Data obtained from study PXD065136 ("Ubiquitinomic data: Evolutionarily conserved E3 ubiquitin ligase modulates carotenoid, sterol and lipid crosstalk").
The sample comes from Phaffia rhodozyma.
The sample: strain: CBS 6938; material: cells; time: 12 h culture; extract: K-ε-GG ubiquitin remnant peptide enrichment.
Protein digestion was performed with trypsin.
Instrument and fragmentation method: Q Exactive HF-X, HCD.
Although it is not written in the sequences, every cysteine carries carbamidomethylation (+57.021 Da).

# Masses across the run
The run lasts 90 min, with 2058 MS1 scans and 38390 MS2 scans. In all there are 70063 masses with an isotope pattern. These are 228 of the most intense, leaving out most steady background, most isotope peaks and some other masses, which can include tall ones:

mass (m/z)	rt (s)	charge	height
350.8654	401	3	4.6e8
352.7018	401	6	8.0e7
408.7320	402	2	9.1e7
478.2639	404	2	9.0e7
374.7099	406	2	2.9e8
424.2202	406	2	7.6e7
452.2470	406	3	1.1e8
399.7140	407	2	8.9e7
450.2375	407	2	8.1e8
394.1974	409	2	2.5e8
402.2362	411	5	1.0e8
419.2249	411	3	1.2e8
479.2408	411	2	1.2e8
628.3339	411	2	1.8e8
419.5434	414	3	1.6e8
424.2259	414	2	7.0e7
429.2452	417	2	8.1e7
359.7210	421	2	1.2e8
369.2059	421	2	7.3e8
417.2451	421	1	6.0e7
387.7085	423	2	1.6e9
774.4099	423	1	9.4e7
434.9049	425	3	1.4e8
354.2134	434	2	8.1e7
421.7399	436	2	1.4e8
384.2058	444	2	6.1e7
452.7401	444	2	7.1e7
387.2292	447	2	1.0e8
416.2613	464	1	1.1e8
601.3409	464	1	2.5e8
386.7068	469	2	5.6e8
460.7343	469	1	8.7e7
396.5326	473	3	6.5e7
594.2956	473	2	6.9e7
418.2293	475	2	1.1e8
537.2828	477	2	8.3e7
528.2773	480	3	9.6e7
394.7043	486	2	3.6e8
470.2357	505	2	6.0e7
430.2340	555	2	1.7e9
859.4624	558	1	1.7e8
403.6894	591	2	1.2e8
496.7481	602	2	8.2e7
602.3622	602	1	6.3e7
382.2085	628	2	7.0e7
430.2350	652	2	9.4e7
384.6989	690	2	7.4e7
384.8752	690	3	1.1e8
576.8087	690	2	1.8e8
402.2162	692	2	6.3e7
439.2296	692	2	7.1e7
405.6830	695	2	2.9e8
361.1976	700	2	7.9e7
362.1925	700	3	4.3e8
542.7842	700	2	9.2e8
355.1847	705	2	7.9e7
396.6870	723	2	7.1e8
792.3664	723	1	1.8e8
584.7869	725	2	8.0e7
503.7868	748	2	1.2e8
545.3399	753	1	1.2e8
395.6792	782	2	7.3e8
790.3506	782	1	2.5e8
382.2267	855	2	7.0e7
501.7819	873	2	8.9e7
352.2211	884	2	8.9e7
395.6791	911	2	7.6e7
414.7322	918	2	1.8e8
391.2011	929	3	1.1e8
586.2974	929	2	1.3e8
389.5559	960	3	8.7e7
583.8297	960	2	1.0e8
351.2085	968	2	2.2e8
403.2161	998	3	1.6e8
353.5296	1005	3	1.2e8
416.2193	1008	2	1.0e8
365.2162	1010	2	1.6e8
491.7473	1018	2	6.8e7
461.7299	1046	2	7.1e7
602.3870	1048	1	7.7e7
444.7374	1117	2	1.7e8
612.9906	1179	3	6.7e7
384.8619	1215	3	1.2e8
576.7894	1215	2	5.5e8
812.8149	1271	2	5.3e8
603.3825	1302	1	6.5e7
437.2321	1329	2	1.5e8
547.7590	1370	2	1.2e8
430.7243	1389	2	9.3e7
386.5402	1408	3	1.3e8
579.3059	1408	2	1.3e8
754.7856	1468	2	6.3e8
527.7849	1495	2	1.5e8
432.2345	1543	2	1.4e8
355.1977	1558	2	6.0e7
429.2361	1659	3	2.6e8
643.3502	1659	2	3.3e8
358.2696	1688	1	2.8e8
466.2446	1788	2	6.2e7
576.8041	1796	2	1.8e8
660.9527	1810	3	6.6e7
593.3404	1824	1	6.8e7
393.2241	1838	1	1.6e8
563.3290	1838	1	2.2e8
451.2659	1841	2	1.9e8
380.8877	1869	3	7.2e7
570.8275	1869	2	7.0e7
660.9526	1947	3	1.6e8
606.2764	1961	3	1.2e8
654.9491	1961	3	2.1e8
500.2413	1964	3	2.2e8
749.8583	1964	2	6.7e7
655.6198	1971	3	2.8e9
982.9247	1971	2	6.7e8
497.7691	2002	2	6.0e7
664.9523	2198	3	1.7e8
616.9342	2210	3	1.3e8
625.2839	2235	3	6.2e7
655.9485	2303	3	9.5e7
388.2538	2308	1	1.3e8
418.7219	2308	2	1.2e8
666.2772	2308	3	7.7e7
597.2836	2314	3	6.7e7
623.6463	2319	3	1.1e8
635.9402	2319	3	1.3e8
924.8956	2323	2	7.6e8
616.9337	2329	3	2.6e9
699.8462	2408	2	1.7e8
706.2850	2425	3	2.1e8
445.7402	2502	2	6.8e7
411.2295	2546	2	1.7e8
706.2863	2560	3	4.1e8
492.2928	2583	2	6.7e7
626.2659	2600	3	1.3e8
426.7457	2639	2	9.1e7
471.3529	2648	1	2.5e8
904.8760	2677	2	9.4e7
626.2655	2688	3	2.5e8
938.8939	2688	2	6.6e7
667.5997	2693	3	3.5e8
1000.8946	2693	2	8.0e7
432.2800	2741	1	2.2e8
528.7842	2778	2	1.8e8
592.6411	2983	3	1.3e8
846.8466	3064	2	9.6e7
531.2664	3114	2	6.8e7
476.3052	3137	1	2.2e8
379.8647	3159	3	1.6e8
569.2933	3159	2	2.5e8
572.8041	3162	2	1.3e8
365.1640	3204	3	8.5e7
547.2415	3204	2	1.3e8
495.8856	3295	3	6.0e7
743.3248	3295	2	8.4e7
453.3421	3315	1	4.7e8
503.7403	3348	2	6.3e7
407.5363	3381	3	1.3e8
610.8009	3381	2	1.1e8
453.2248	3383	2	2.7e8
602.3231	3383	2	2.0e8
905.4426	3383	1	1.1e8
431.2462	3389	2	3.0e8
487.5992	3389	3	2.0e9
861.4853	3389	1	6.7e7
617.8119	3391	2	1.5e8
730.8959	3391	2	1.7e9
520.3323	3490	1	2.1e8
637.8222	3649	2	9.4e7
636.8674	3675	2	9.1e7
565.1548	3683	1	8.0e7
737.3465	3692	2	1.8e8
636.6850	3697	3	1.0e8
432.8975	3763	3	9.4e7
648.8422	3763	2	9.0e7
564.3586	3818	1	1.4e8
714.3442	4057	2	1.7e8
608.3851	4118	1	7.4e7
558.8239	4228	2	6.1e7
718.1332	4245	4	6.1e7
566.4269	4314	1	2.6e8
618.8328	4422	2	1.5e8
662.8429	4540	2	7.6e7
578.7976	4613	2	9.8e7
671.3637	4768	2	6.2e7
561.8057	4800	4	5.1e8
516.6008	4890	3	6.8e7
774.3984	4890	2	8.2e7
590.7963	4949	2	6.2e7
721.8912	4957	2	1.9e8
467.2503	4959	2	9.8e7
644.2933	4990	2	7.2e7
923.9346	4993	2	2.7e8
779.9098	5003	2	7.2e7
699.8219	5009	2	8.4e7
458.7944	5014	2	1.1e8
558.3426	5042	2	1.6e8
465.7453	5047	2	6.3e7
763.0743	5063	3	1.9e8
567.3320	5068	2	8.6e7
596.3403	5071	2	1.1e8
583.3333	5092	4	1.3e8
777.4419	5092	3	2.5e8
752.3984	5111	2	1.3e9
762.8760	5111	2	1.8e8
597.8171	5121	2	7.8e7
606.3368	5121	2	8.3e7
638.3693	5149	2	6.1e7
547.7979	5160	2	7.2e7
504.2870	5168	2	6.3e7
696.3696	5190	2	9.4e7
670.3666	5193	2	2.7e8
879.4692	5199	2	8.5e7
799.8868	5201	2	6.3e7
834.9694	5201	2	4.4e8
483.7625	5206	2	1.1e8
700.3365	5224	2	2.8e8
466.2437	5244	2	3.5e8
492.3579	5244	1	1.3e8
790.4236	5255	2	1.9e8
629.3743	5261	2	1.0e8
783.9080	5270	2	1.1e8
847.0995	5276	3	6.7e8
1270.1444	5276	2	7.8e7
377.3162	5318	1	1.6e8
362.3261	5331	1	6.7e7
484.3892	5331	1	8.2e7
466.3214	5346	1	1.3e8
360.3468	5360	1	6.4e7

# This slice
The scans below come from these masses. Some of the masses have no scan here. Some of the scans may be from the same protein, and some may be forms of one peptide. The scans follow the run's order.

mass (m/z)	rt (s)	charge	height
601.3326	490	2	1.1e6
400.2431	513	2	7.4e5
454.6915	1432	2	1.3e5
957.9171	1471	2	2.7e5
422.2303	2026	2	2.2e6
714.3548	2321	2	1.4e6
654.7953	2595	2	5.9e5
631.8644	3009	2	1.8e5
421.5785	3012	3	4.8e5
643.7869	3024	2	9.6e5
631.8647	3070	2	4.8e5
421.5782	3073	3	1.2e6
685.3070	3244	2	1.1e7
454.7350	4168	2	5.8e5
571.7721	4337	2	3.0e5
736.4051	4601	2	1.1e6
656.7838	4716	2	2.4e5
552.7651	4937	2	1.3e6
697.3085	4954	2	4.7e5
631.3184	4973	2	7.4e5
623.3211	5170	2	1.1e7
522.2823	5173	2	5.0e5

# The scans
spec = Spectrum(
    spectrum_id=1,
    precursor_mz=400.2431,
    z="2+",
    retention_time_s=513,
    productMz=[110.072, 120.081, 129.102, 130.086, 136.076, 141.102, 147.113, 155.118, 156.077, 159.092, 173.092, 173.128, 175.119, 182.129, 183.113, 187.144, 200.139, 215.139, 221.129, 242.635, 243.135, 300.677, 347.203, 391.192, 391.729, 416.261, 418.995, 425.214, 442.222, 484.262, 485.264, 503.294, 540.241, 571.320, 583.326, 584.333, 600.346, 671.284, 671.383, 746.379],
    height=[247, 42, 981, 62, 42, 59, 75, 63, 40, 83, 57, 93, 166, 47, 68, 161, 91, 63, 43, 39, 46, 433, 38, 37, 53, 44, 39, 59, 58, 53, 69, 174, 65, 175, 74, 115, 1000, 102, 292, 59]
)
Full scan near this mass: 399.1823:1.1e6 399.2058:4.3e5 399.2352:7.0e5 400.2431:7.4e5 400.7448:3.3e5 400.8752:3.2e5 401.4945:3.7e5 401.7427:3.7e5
Rank 1: KGGK[GG]APK (85%)
Source protein: Sister chromatid cohesion protein (A0A0F7SSP9, Phaffia rhodozyma)
Labelled peaks:
y1-H2O	129.102
y1-NH3	130.086
y1	147.113
prec-NH3 2+	391.729
y6	671.383

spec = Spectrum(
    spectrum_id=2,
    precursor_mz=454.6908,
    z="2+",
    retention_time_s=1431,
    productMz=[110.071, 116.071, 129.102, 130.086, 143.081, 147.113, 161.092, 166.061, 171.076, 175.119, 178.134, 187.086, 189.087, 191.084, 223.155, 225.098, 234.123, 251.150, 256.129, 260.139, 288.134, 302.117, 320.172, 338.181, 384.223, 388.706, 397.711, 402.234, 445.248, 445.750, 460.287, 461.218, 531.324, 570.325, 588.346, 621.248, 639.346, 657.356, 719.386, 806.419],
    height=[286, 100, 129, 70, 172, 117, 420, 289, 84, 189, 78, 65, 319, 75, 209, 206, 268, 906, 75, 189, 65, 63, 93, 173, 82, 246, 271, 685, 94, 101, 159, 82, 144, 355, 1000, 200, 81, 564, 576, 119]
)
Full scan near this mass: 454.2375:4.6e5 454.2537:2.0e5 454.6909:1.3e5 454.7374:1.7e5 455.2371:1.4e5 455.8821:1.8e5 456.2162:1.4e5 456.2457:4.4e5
Rank 1: TWCGPCK (65%)
Source protein: Thioredoxin (A0A0F7SV42, Phaffia rhodozyma), if the peptide is right
Labelled peaks:
y1-H2O	129.102
y1-NH3	130.086
y1	147.113
a2	260.139
b2	288.134
y4	461.218
y5	621.248

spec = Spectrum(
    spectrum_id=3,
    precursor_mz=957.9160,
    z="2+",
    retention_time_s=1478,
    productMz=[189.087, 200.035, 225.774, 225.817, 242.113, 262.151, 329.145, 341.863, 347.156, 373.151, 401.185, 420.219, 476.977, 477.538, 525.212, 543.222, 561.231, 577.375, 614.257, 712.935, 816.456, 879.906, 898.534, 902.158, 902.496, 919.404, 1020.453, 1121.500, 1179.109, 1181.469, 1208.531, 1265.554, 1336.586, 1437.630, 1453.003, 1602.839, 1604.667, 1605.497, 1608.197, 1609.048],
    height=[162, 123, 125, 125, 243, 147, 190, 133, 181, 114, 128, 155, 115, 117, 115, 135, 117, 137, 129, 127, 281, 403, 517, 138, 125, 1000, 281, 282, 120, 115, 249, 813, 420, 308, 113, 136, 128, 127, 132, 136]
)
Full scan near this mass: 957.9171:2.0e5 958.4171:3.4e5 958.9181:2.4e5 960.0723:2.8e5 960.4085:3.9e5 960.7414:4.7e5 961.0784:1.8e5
Rank 1: STASMTAGSTTPNCQSASR (99%)
Source protein: Transmembrane 9 superfamily member (A0A0F7SMM8, Phaffia rhodozyma)
Labelled peaks:
b2	189.087
b3-H2O	242.113
y2	262.151
b4-H2O	329.145
b4	347.156
y4	420.219
b6-H2O	561.231
y8	919.404
y9	1020.453
y10	1121.500
y11	1208.531
y12	1265.554
y13	1336.586
y14	1437.630

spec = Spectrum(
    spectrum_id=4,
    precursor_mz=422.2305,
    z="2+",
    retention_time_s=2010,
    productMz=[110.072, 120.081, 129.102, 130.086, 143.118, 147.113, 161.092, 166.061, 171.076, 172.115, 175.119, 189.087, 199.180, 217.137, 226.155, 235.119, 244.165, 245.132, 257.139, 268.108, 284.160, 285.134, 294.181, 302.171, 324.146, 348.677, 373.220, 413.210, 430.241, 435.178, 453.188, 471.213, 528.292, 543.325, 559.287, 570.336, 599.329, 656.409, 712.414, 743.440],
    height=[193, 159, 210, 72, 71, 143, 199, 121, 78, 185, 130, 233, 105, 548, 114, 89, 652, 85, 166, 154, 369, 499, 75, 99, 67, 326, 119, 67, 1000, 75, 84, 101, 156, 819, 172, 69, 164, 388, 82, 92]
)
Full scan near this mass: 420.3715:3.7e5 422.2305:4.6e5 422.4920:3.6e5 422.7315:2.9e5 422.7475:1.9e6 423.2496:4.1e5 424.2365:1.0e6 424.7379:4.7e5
Rank 1: MIAPHFK (98%)
Source protein: Thioredoxin (A0A0F7SV42, Phaffia rhodozyma)
Labelled peaks:
immonium H	110.072
immonium F	120.081
y1-H2O	129.102
y1-NH3	130.086
y1	147.113
a2	217.137
b2	245.132
y2	294.181
y4	528.292
y5	599.329
y6	712.414
Looks chimeric with: TSLLGPTR (2+), giving y1 175.119, b2 189.087, b3 302.171, y3 373.220, y4 430.241, y5 543.325, y6 656.409, y7 743.440

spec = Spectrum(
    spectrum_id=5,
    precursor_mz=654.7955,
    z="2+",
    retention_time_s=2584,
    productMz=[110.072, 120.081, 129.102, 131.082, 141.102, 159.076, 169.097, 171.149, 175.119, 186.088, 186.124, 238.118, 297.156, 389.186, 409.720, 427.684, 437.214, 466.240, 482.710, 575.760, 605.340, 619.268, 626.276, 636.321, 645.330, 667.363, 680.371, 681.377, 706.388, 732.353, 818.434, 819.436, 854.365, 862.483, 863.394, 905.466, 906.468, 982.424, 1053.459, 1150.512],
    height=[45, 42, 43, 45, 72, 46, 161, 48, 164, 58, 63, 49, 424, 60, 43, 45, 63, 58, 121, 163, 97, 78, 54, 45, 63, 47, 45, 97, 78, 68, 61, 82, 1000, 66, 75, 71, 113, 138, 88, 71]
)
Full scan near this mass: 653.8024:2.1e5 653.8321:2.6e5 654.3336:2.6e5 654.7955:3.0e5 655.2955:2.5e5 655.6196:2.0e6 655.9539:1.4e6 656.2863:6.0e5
Rank 1: GTPAQPMCGFSR (99%)
Source protein: Monothiol glutaredoxin-5, mitochondrial (A0A0F7SIY9, Phaffia rhodozyma)
Labelled peaks:
immonium F	120.081
a2	131.082
internal PA-CO	141.102
b2	159.076
internal PA	169.097
y1	175.119
b3-H2O	238.118
internal PAQ	297.156
y7 2+	427.684
b5-H2O	437.214
y4	466.240
y8-H2O 2+	482.710
y10 2+	575.760
y5	626.276
y7	854.365
y8	982.424
y9	1053.459
y10	1150.512

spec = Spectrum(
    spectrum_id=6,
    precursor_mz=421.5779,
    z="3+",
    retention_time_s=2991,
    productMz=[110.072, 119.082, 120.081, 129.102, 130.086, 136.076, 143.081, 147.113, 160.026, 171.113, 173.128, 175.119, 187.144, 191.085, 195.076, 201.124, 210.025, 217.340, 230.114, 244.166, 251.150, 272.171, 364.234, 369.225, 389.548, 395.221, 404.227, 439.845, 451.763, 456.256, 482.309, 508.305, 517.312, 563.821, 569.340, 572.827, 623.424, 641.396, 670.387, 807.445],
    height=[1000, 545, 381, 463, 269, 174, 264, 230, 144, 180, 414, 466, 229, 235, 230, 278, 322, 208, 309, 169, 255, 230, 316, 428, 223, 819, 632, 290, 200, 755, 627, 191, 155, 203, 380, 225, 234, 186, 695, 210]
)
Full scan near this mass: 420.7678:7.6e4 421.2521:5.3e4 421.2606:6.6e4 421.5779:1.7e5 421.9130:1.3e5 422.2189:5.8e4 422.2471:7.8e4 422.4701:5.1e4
Rank 1: TQLLHTLSPPR (99%)
Source protein: NADH-cytochrome b-5 reductase (A0A0F7SWF9, Phaffia rhodozyma)
Labelled peaks:
immonium H	110.072
internal LS-CO	173.128
y1	175.119
internal LS	201.124
b2	230.114
internal LH	251.150
y2	272.171
internal LLH	364.234
y3	369.225
y7-H2O 2+	395.221
y7 2+	404.227
y8-H2O 2+	451.763
y4	456.256
y9-H2O 2+	508.305
y9 2+	517.312
y5	569.340
y10-NH3 2+	572.827
y6	670.387
y7	807.445

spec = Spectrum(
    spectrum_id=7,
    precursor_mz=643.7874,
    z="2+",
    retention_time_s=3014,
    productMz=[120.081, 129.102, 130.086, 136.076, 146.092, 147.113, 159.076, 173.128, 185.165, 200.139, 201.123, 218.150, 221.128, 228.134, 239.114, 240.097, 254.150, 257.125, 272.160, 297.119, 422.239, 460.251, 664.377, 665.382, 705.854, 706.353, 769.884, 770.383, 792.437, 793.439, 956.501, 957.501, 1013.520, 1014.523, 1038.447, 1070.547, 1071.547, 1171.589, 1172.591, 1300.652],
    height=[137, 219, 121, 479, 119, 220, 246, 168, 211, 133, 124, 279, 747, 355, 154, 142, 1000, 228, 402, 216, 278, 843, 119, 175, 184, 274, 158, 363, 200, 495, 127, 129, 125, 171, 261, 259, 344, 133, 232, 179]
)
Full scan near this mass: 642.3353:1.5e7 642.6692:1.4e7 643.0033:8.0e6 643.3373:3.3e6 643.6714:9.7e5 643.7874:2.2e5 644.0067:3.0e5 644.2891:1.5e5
Rank 1: TFDNSFDPSTR (60%)
Source protein: Peripheral-type benzodiazepine receptor and related proteins (A0A0F7SUU3, Phaffia rhodozyma), if the peptide is right
Labelled peaks:
immonium F	120.081
a2	221.128
y4	460.251
y9	1038.447

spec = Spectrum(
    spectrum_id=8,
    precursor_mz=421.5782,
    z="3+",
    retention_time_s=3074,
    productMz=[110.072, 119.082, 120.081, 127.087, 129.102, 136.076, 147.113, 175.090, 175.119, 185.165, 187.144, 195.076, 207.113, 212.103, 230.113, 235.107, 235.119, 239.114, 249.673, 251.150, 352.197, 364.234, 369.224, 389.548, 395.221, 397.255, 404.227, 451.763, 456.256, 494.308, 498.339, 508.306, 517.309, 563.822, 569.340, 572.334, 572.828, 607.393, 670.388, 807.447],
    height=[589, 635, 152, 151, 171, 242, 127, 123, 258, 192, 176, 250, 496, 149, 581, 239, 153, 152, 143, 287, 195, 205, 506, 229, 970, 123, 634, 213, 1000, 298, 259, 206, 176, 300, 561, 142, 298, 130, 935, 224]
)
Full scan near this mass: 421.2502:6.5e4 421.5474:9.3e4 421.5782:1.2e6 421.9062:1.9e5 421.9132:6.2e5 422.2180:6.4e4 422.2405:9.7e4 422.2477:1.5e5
The same precursor as scan 6. Recurring here: scan 6's y1, y3, y4, y5, y6, y7, y7 2+ and y9 2+.
Rank 1: TQLLHTLSPPR (99%)
Source protein: NADH-cytochrome b-5 reductase (A0A0F7SWF9, Phaffia rhodozyma)
Labelled peaks:
immonium H	110.072
y1	175.119
b2-H2O	212.103
b2	230.113
internal HT	239.114
internal LH	251.150
y3-NH3	352.197
internal LLH	364.234
y3	369.224
y7-H2O 2+	395.221
y7 2+	404.227
y8-H2O 2+	451.763
y4	456.256
y9-H2O 2+	508.306
y9 2+	517.309
y5	569.340
y10-H2O 2+	572.334
y10-NH3 2+	572.828
y6	670.388
y7	807.447

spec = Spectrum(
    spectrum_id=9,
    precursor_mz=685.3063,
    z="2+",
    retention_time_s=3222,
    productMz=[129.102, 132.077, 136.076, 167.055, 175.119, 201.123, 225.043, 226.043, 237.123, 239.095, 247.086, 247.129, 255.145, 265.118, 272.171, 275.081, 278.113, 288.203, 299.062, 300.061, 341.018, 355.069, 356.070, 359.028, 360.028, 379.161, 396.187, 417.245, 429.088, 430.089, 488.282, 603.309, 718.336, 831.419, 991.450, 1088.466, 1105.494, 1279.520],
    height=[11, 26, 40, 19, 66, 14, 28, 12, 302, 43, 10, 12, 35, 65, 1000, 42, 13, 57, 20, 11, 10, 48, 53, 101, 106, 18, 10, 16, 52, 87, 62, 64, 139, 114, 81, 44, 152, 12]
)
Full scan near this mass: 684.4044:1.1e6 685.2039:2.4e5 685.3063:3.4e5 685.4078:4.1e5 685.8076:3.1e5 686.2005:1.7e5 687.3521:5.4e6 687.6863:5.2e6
Rank 1: TYNCLDDAELR (99%)
Source protein: Monothiol glutaredoxin-5, mitochondrial (A0A0F7SIY9, Phaffia rhodozyma)
Labelled peaks:
immonium Y	136.076
y1	175.119
a2	237.123
internal NC-CO	247.086
b2	265.118
internal NC	275.081
internal YN	278.113
y2	288.203
b3	379.161
y3	417.245
y4	488.282
y5	603.309
y6	718.336
y7	831.419
y8	991.450
y9-NH3	1088.466
y9	1105.494

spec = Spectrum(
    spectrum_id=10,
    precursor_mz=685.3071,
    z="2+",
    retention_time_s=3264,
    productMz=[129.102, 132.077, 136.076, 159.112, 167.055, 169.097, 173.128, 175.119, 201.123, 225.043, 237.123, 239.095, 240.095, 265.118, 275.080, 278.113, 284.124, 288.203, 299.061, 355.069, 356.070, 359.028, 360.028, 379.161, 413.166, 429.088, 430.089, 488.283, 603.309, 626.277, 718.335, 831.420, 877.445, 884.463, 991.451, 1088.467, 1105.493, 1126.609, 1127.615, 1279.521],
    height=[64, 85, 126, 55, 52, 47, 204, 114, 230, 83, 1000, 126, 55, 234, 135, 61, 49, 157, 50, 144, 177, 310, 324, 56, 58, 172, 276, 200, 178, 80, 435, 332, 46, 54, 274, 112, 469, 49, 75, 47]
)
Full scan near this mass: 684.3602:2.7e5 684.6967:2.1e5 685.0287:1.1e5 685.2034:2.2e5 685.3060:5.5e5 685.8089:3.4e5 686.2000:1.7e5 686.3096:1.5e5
Same precursor as scan 9. The peaks in common include scan 9's y1, y2, y4, y5, y6, y7, y8 and y9.
Rank 1: TYNCLDDAELR (99%)
Source protein: Monothiol glutaredoxin-5, mitochondrial (A0A0F7SIY9, Phaffia rhodozyma)
Labelled peaks:
immonium Y	136.076
y1	175.119
a2	237.123
b2	265.118
internal NC	275.080
internal YN	278.113
y2	288.203
b3	379.161
y4	488.283
y5	603.309
y6	718.335
y7	831.420
y8	991.451
y9-NH3	1088.467
y9	1105.493

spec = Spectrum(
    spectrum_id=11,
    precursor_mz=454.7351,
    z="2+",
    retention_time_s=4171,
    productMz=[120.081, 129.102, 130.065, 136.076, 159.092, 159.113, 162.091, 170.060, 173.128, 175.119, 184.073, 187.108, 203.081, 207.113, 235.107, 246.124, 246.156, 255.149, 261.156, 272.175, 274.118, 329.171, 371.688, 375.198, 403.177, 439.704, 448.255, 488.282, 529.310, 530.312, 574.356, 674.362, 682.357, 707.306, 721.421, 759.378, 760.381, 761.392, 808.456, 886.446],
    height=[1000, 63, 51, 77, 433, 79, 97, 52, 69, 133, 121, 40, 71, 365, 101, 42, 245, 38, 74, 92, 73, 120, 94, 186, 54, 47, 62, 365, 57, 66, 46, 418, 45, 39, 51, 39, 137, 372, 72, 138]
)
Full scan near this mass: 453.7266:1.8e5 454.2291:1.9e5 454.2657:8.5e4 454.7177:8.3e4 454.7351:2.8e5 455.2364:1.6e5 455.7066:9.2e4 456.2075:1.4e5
Rank 1: FSWIEAR (99%)
Source protein: NADH-cytochrome b-5 reductase (A0A0F7SWF9, Phaffia rhodozyma)
Labelled peaks:
immonium F	120.081
immonium W	159.092
y1	175.119
a2	207.113
b2	235.107
internal SW-CO	246.124
y2	246.156
internal SW	274.118
y5-NH3 2+	329.171
y3	375.198
b3-H2O	403.177
y4	488.282
y5	674.362
y6	761.392

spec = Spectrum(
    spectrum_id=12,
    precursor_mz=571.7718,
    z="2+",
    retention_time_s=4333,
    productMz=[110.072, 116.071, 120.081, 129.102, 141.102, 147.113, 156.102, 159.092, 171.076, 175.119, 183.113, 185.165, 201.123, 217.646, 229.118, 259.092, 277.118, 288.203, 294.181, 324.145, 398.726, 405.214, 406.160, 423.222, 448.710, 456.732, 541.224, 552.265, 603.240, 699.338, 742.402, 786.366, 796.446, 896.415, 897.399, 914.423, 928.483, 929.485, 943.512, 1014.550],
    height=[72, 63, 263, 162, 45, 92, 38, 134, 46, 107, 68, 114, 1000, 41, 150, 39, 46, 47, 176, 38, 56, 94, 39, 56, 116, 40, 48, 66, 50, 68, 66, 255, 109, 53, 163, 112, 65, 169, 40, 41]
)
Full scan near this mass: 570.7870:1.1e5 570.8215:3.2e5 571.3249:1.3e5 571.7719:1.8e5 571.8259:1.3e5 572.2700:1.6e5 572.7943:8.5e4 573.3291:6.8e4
Rank 1: DIQSFEEFK (99%)
Source protein: Thioredoxin (A0A0F7SV42, Phaffia rhodozyma)
Labelled peaks:
immonium F	120.081
y1-H2O	129.102
y1	147.113
a2	201.123
b2	229.118
internal EE	259.092
internal FE	277.118
y2	294.181
y3-H2O	405.214
internal FEE	406.160
y3	423.222
y7-H2O 2+	448.710
y4	552.265
y5	699.338
y6	786.366
y7-H2O	896.415
y7-NH3	897.399
y7	914.423

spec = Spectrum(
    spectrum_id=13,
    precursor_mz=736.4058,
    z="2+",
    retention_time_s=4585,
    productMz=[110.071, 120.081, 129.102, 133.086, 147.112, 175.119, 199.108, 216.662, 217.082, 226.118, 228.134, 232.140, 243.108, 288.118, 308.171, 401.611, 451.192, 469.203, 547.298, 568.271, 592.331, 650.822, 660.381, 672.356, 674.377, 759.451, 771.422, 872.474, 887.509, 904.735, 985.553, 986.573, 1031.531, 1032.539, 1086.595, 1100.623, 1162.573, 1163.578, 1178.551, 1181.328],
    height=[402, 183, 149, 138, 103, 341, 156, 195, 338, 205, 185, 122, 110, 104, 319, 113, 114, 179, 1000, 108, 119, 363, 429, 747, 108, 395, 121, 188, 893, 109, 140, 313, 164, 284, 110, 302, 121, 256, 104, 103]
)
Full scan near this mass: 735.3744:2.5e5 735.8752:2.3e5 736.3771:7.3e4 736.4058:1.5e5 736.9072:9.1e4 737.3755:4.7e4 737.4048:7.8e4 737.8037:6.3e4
Rank 1: GSVQNVQVLPAFGR (99%)
Source protein: NADH-cytochrome b-5 reductase (A0A0F7SWF9, Phaffia rhodozyma)
Labelled peaks:
immonium F	120.081
y1	175.119
b3-H2O	226.118
internal VQ	228.134
y2	232.140
internal QN	243.108
b5-NH3	469.203
y5	547.298
b6-NH3	568.271
y6	660.381
y7	759.451
y8	887.509
y9	986.573
y10	1100.623

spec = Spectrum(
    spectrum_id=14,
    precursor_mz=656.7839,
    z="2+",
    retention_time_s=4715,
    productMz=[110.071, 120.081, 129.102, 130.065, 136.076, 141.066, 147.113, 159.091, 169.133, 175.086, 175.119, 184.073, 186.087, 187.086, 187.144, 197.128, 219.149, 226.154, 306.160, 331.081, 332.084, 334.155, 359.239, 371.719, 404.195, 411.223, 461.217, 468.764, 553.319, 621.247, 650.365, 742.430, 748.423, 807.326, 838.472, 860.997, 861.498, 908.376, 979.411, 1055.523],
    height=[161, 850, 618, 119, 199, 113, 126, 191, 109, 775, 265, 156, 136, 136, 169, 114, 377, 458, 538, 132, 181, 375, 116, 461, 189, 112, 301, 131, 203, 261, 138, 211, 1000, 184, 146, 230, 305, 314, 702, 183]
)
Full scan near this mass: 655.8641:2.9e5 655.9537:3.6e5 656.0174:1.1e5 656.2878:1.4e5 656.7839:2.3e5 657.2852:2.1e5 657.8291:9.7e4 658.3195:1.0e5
Rank 1: FWATWCGPCK (99%)
Source protein: Thioredoxin (A0A0F7SV42, Phaffia rhodozyma)
Labelled peaks:
immonium F	120.081
y1-H2O	129.102
y1	147.113
immonium W	159.091
a2	306.160
b2	334.155
y3	404.195
y4	461.217
y5	621.247
y6	807.326
y7	908.376
y8	979.411

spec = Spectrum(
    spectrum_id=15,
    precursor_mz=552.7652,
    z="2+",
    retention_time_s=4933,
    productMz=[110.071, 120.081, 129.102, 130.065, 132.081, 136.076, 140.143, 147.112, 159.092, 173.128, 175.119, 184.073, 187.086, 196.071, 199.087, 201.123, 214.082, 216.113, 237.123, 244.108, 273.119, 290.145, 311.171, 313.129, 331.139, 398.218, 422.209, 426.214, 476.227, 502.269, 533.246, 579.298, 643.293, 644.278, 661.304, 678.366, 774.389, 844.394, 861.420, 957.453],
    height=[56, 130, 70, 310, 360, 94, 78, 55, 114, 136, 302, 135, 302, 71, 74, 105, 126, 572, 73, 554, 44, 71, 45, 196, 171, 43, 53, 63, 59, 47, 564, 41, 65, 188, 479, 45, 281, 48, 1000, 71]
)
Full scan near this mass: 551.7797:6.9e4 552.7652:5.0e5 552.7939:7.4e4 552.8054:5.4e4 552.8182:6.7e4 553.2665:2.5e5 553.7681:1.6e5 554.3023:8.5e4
Rank 1: GWSLQGWDR (99%)
Source protein: NADH-cytochrome b-5 reductase (A0A0F7SWF9, Phaffia rhodozyma)
Labelled peaks:
immonium W	159.092
internal SL-CO	173.128
y1	175.119
internal SL	201.123
a2	216.113
b2	244.108
y2-NH3	273.119
y2	290.145
b3-H2O	313.129
b3	331.139
y7-H2O 2+	422.209
b4-H2O	426.214
y3	476.227
y4	533.246
y5-H2O	643.293
y5-NH3	644.278
y5	661.304
y6	774.389
y7-NH3	844.394
y7	861.420

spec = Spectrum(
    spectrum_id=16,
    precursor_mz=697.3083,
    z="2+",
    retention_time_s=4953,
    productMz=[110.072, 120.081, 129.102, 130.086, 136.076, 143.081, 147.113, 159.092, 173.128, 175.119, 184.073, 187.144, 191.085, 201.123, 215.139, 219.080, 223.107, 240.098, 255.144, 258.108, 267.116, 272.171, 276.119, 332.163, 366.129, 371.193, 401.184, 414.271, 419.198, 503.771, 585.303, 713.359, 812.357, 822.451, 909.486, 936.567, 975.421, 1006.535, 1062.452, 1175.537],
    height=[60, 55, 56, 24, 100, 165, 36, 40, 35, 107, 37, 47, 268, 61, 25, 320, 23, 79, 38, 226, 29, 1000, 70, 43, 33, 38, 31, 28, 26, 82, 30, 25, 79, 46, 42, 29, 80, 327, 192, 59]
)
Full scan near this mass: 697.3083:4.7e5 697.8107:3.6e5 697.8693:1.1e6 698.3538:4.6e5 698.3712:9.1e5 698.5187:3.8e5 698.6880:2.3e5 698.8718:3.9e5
Rank 1: SMISYDFYDPR (99%)
Source protein: Transmembrane 9 superfamily member (A0A0F7SMM8, Phaffia rhodozyma)
Labelled peaks:
immonium F	120.081
immonium Y	136.076
internal IS-CO	173.128
y1	175.119
a2	191.085
internal IS	201.123
b2	219.080
y2-NH3	255.144
y2	272.171
b3	332.163
internal SYD	366.129
b4-H2O	401.184
b4	419.198
y6	812.357
y7	975.421
y8	1062.452
y9	1175.537
Looks chimeric with: SSTLPSGPFVQFK (2+), giving y1 147.113, b3 276.119, y7 822.451, y8 909.486, y9 1006.535

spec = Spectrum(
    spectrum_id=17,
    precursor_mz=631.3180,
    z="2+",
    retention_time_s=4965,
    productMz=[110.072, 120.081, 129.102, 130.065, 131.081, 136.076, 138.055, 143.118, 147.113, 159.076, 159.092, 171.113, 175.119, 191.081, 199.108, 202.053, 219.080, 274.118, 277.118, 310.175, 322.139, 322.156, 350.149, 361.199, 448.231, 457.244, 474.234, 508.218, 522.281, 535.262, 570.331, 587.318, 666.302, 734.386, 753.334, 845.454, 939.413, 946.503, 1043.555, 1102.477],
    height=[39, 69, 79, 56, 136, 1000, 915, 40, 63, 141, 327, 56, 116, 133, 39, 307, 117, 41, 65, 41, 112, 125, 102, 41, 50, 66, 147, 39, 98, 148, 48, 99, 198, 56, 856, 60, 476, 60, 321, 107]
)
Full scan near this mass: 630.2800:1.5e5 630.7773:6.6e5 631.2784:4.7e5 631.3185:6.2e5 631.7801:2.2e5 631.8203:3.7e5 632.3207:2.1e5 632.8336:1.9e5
Rank 1: AM[Oxidation]PTFQIFYK (99%)
Source protein: Thioredoxin (A0A0F7SV42, Phaffia rhodozyma)
Labelled peaks:
immonium F	120.081
y1-H2O	129.102
immonium Y	136.076
y1	147.113
b2	219.080
y2	310.175
y3	457.244
internal PTFQ	474.234
y8 2+	522.281
y4	570.331
internal PTFQI	587.318
internal PTFQIF	734.386
y6	845.454
y7	946.503
y8	1043.555

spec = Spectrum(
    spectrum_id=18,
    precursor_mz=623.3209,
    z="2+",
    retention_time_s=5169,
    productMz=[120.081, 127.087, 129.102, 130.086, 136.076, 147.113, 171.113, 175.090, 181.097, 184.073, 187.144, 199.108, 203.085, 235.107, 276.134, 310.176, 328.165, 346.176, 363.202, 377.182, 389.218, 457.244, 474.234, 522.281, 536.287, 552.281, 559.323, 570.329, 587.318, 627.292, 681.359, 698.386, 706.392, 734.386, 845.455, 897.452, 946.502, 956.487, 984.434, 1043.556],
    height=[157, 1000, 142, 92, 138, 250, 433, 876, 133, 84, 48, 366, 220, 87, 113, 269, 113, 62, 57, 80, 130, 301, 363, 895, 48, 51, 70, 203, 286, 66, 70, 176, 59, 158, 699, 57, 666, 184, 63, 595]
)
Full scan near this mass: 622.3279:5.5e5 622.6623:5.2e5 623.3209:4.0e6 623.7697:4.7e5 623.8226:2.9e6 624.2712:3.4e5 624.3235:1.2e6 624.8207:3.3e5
Compared with scan 17, this peptide measures about 15.99 Da lighter. The peaks in common include that scan's y1, y2, y3, y4, y6, y7, y8 and y8 2+. Moved by the same mass: scan 17's b2 to 203.085.
Rank 1: AMPTFQIFYK (99%)
Source protein: Thioredoxin (A0A0F7SV42, Phaffia rhodozyma)
Labelled peaks:
immonium F	120.081
y1-H2O	129.102
y1-NH3	130.086
immonium Y	136.076
y1	147.113
internal PT-CO	171.113
a2	175.090
internal PT-H2O	181.097
internal PT	199.108
b2	203.085
internal FQ	276.134
y2	310.176
internal PTF-H2O	328.165
internal PTF	346.176
internal TFQ	377.182
internal FQI	389.218
y3	457.244
internal PTFQ	474.234
y8 2+	522.281
internal FQIF	536.287
internal QIFY	552.281
y4	570.329
internal PTFQI	587.318
y5-NH3	681.359
y5	698.386
internal PTFQIF	734.386
y6	845.455
y7	946.502
y8	1043.556

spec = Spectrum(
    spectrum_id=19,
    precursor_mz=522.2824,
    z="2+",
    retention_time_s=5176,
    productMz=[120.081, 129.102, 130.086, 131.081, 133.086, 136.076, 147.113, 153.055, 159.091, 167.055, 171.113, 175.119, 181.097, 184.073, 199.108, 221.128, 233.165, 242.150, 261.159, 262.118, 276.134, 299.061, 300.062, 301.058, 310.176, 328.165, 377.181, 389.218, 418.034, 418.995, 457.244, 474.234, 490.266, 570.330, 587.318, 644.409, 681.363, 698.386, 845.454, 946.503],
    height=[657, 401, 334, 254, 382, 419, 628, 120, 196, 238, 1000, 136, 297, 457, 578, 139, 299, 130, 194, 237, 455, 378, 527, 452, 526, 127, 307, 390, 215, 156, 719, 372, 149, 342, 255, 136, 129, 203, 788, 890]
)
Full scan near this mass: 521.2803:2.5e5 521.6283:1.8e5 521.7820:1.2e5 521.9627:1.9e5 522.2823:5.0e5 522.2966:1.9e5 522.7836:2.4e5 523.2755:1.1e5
Relative to scan 18, this peptide measures about 202.08 Da lighter. Recurring here: scan 18's y1, y2, y3, y4, y5, y6 and y7.
Rank 1: PTFQIFYK (99%)
Source protein: Thioredoxin (A0A0F7SV42, Phaffia rhodozyma)
Labelled peaks:
immonium F	120.081
y1-H2O	129.102
y1-NH3	130.086
immonium Y	136.076
y1	147.113
a2	171.113
b2-H2O	181.097
b2	199.108
internal IF-CO	233.165
internal QI	242.150
internal IF	261.159
internal FQ	276.134
y2	310.176
b3-H2O	328.165
internal TFQ	377.181
internal FQI	389.218
y3	457.244
b4	474.234
internal TFQI	490.266
y4	570.330
b5	587.318
y5-NH3	681.363
y5	698.386
y6	845.454
y7	946.503

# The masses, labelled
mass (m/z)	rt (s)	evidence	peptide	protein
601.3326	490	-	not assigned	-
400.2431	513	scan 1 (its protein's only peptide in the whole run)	KGGK[GG]APK	Sister chromatid cohesion protein (A0A0F7SSP9) (rests on one peptide)
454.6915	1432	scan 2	TWCGPCK (uncertain)	Thioredoxin (A0A0F7SV42), if the peptide is right
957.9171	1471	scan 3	STASMTAGSTTPNCQSASR	Transmembrane 9 superfamily member (A0A0F7SMM8)
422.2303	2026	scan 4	MIAPHFK	Thioredoxin (A0A0F7SV42)
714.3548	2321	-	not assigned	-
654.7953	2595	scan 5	GTPAQPMCGFSR	Monothiol glutaredoxin-5, mitochondrial (A0A0F7SIY9)
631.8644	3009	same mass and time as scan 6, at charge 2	TQLLHTLSPPR	NADH-cytochrome b-5 reductase (A0A0F7SWF9)
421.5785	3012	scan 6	TQLLHTLSPPR	NADH-cytochrome b-5 reductase (A0A0F7SWF9)
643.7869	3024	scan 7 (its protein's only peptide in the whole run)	TFDNSFDPSTR (uncertain)	Peripheral-type benzodiazepine receptor and related proteins (A0A0F7SUU3), if the peptide is right (rests on one peptide)
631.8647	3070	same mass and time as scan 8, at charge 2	TQLLHTLSPPR	NADH-cytochrome b-5 reductase (A0A0F7SWF9)
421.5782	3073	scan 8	TQLLHTLSPPR	NADH-cytochrome b-5 reductase (A0A0F7SWF9)
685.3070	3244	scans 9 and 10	TYNCLDDAELR	Monothiol glutaredoxin-5, mitochondrial (A0A0F7SIY9)
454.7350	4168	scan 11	FSWIEAR	NADH-cytochrome b-5 reductase (A0A0F7SWF9)
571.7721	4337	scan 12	DIQSFEEFK	Thioredoxin (A0A0F7SV42)
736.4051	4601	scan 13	GSVQNVQVLPAFGR	NADH-cytochrome b-5 reductase (A0A0F7SWF9)
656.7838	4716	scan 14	FWATWCGPCK	Thioredoxin (A0A0F7SV42)
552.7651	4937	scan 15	GWSLQGWDR	NADH-cytochrome b-5 reductase (A0A0F7SWF9)
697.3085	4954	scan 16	SMISYDFYDPR	Transmembrane 9 superfamily member (A0A0F7SMM8)
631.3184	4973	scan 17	AM[Oxidation]PTFQIFYK	Thioredoxin (A0A0F7SV42)
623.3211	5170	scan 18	AMPTFQIFYK	Thioredoxin (A0A0F7SV42)
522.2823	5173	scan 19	PTFQIFYK	Thioredoxin (A0A0F7SV42)

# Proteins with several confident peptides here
- Scans 3 and 16: 2 peptides of Transmembrane 9 superfamily member (A0A0F7SMM8, Phaffia rhodozyma). These scans cover residues 54-64 and 202-220 of its 625 residues.
- Scans 4, 12, 14, 17, 18 and 19: 5 peptides of Thioredoxin (A0A0F7SV42, Phaffia rhodozyma). These scans cover residues 4-12, 25-41 and 71-80 of its 130 residues. Scan 2 may belong here too.
- Scans 5, 9 and 10: 2 peptides of Monothiol glutaredoxin-5, mitochondrial (A0A0F7SIY9, Phaffia rhodozyma). These scans cover residues 57-68 and 86-96 of its 157 residues.
- Scans 6, 8, 11, 13 and 15: 4 peptides of NADH-cytochrome b-5 reductase (A0A0F7SWF9, Phaffia rhodozyma). These scans cover residues 215-221, 247-255, 269-279 and 461-474 of its 475 residues.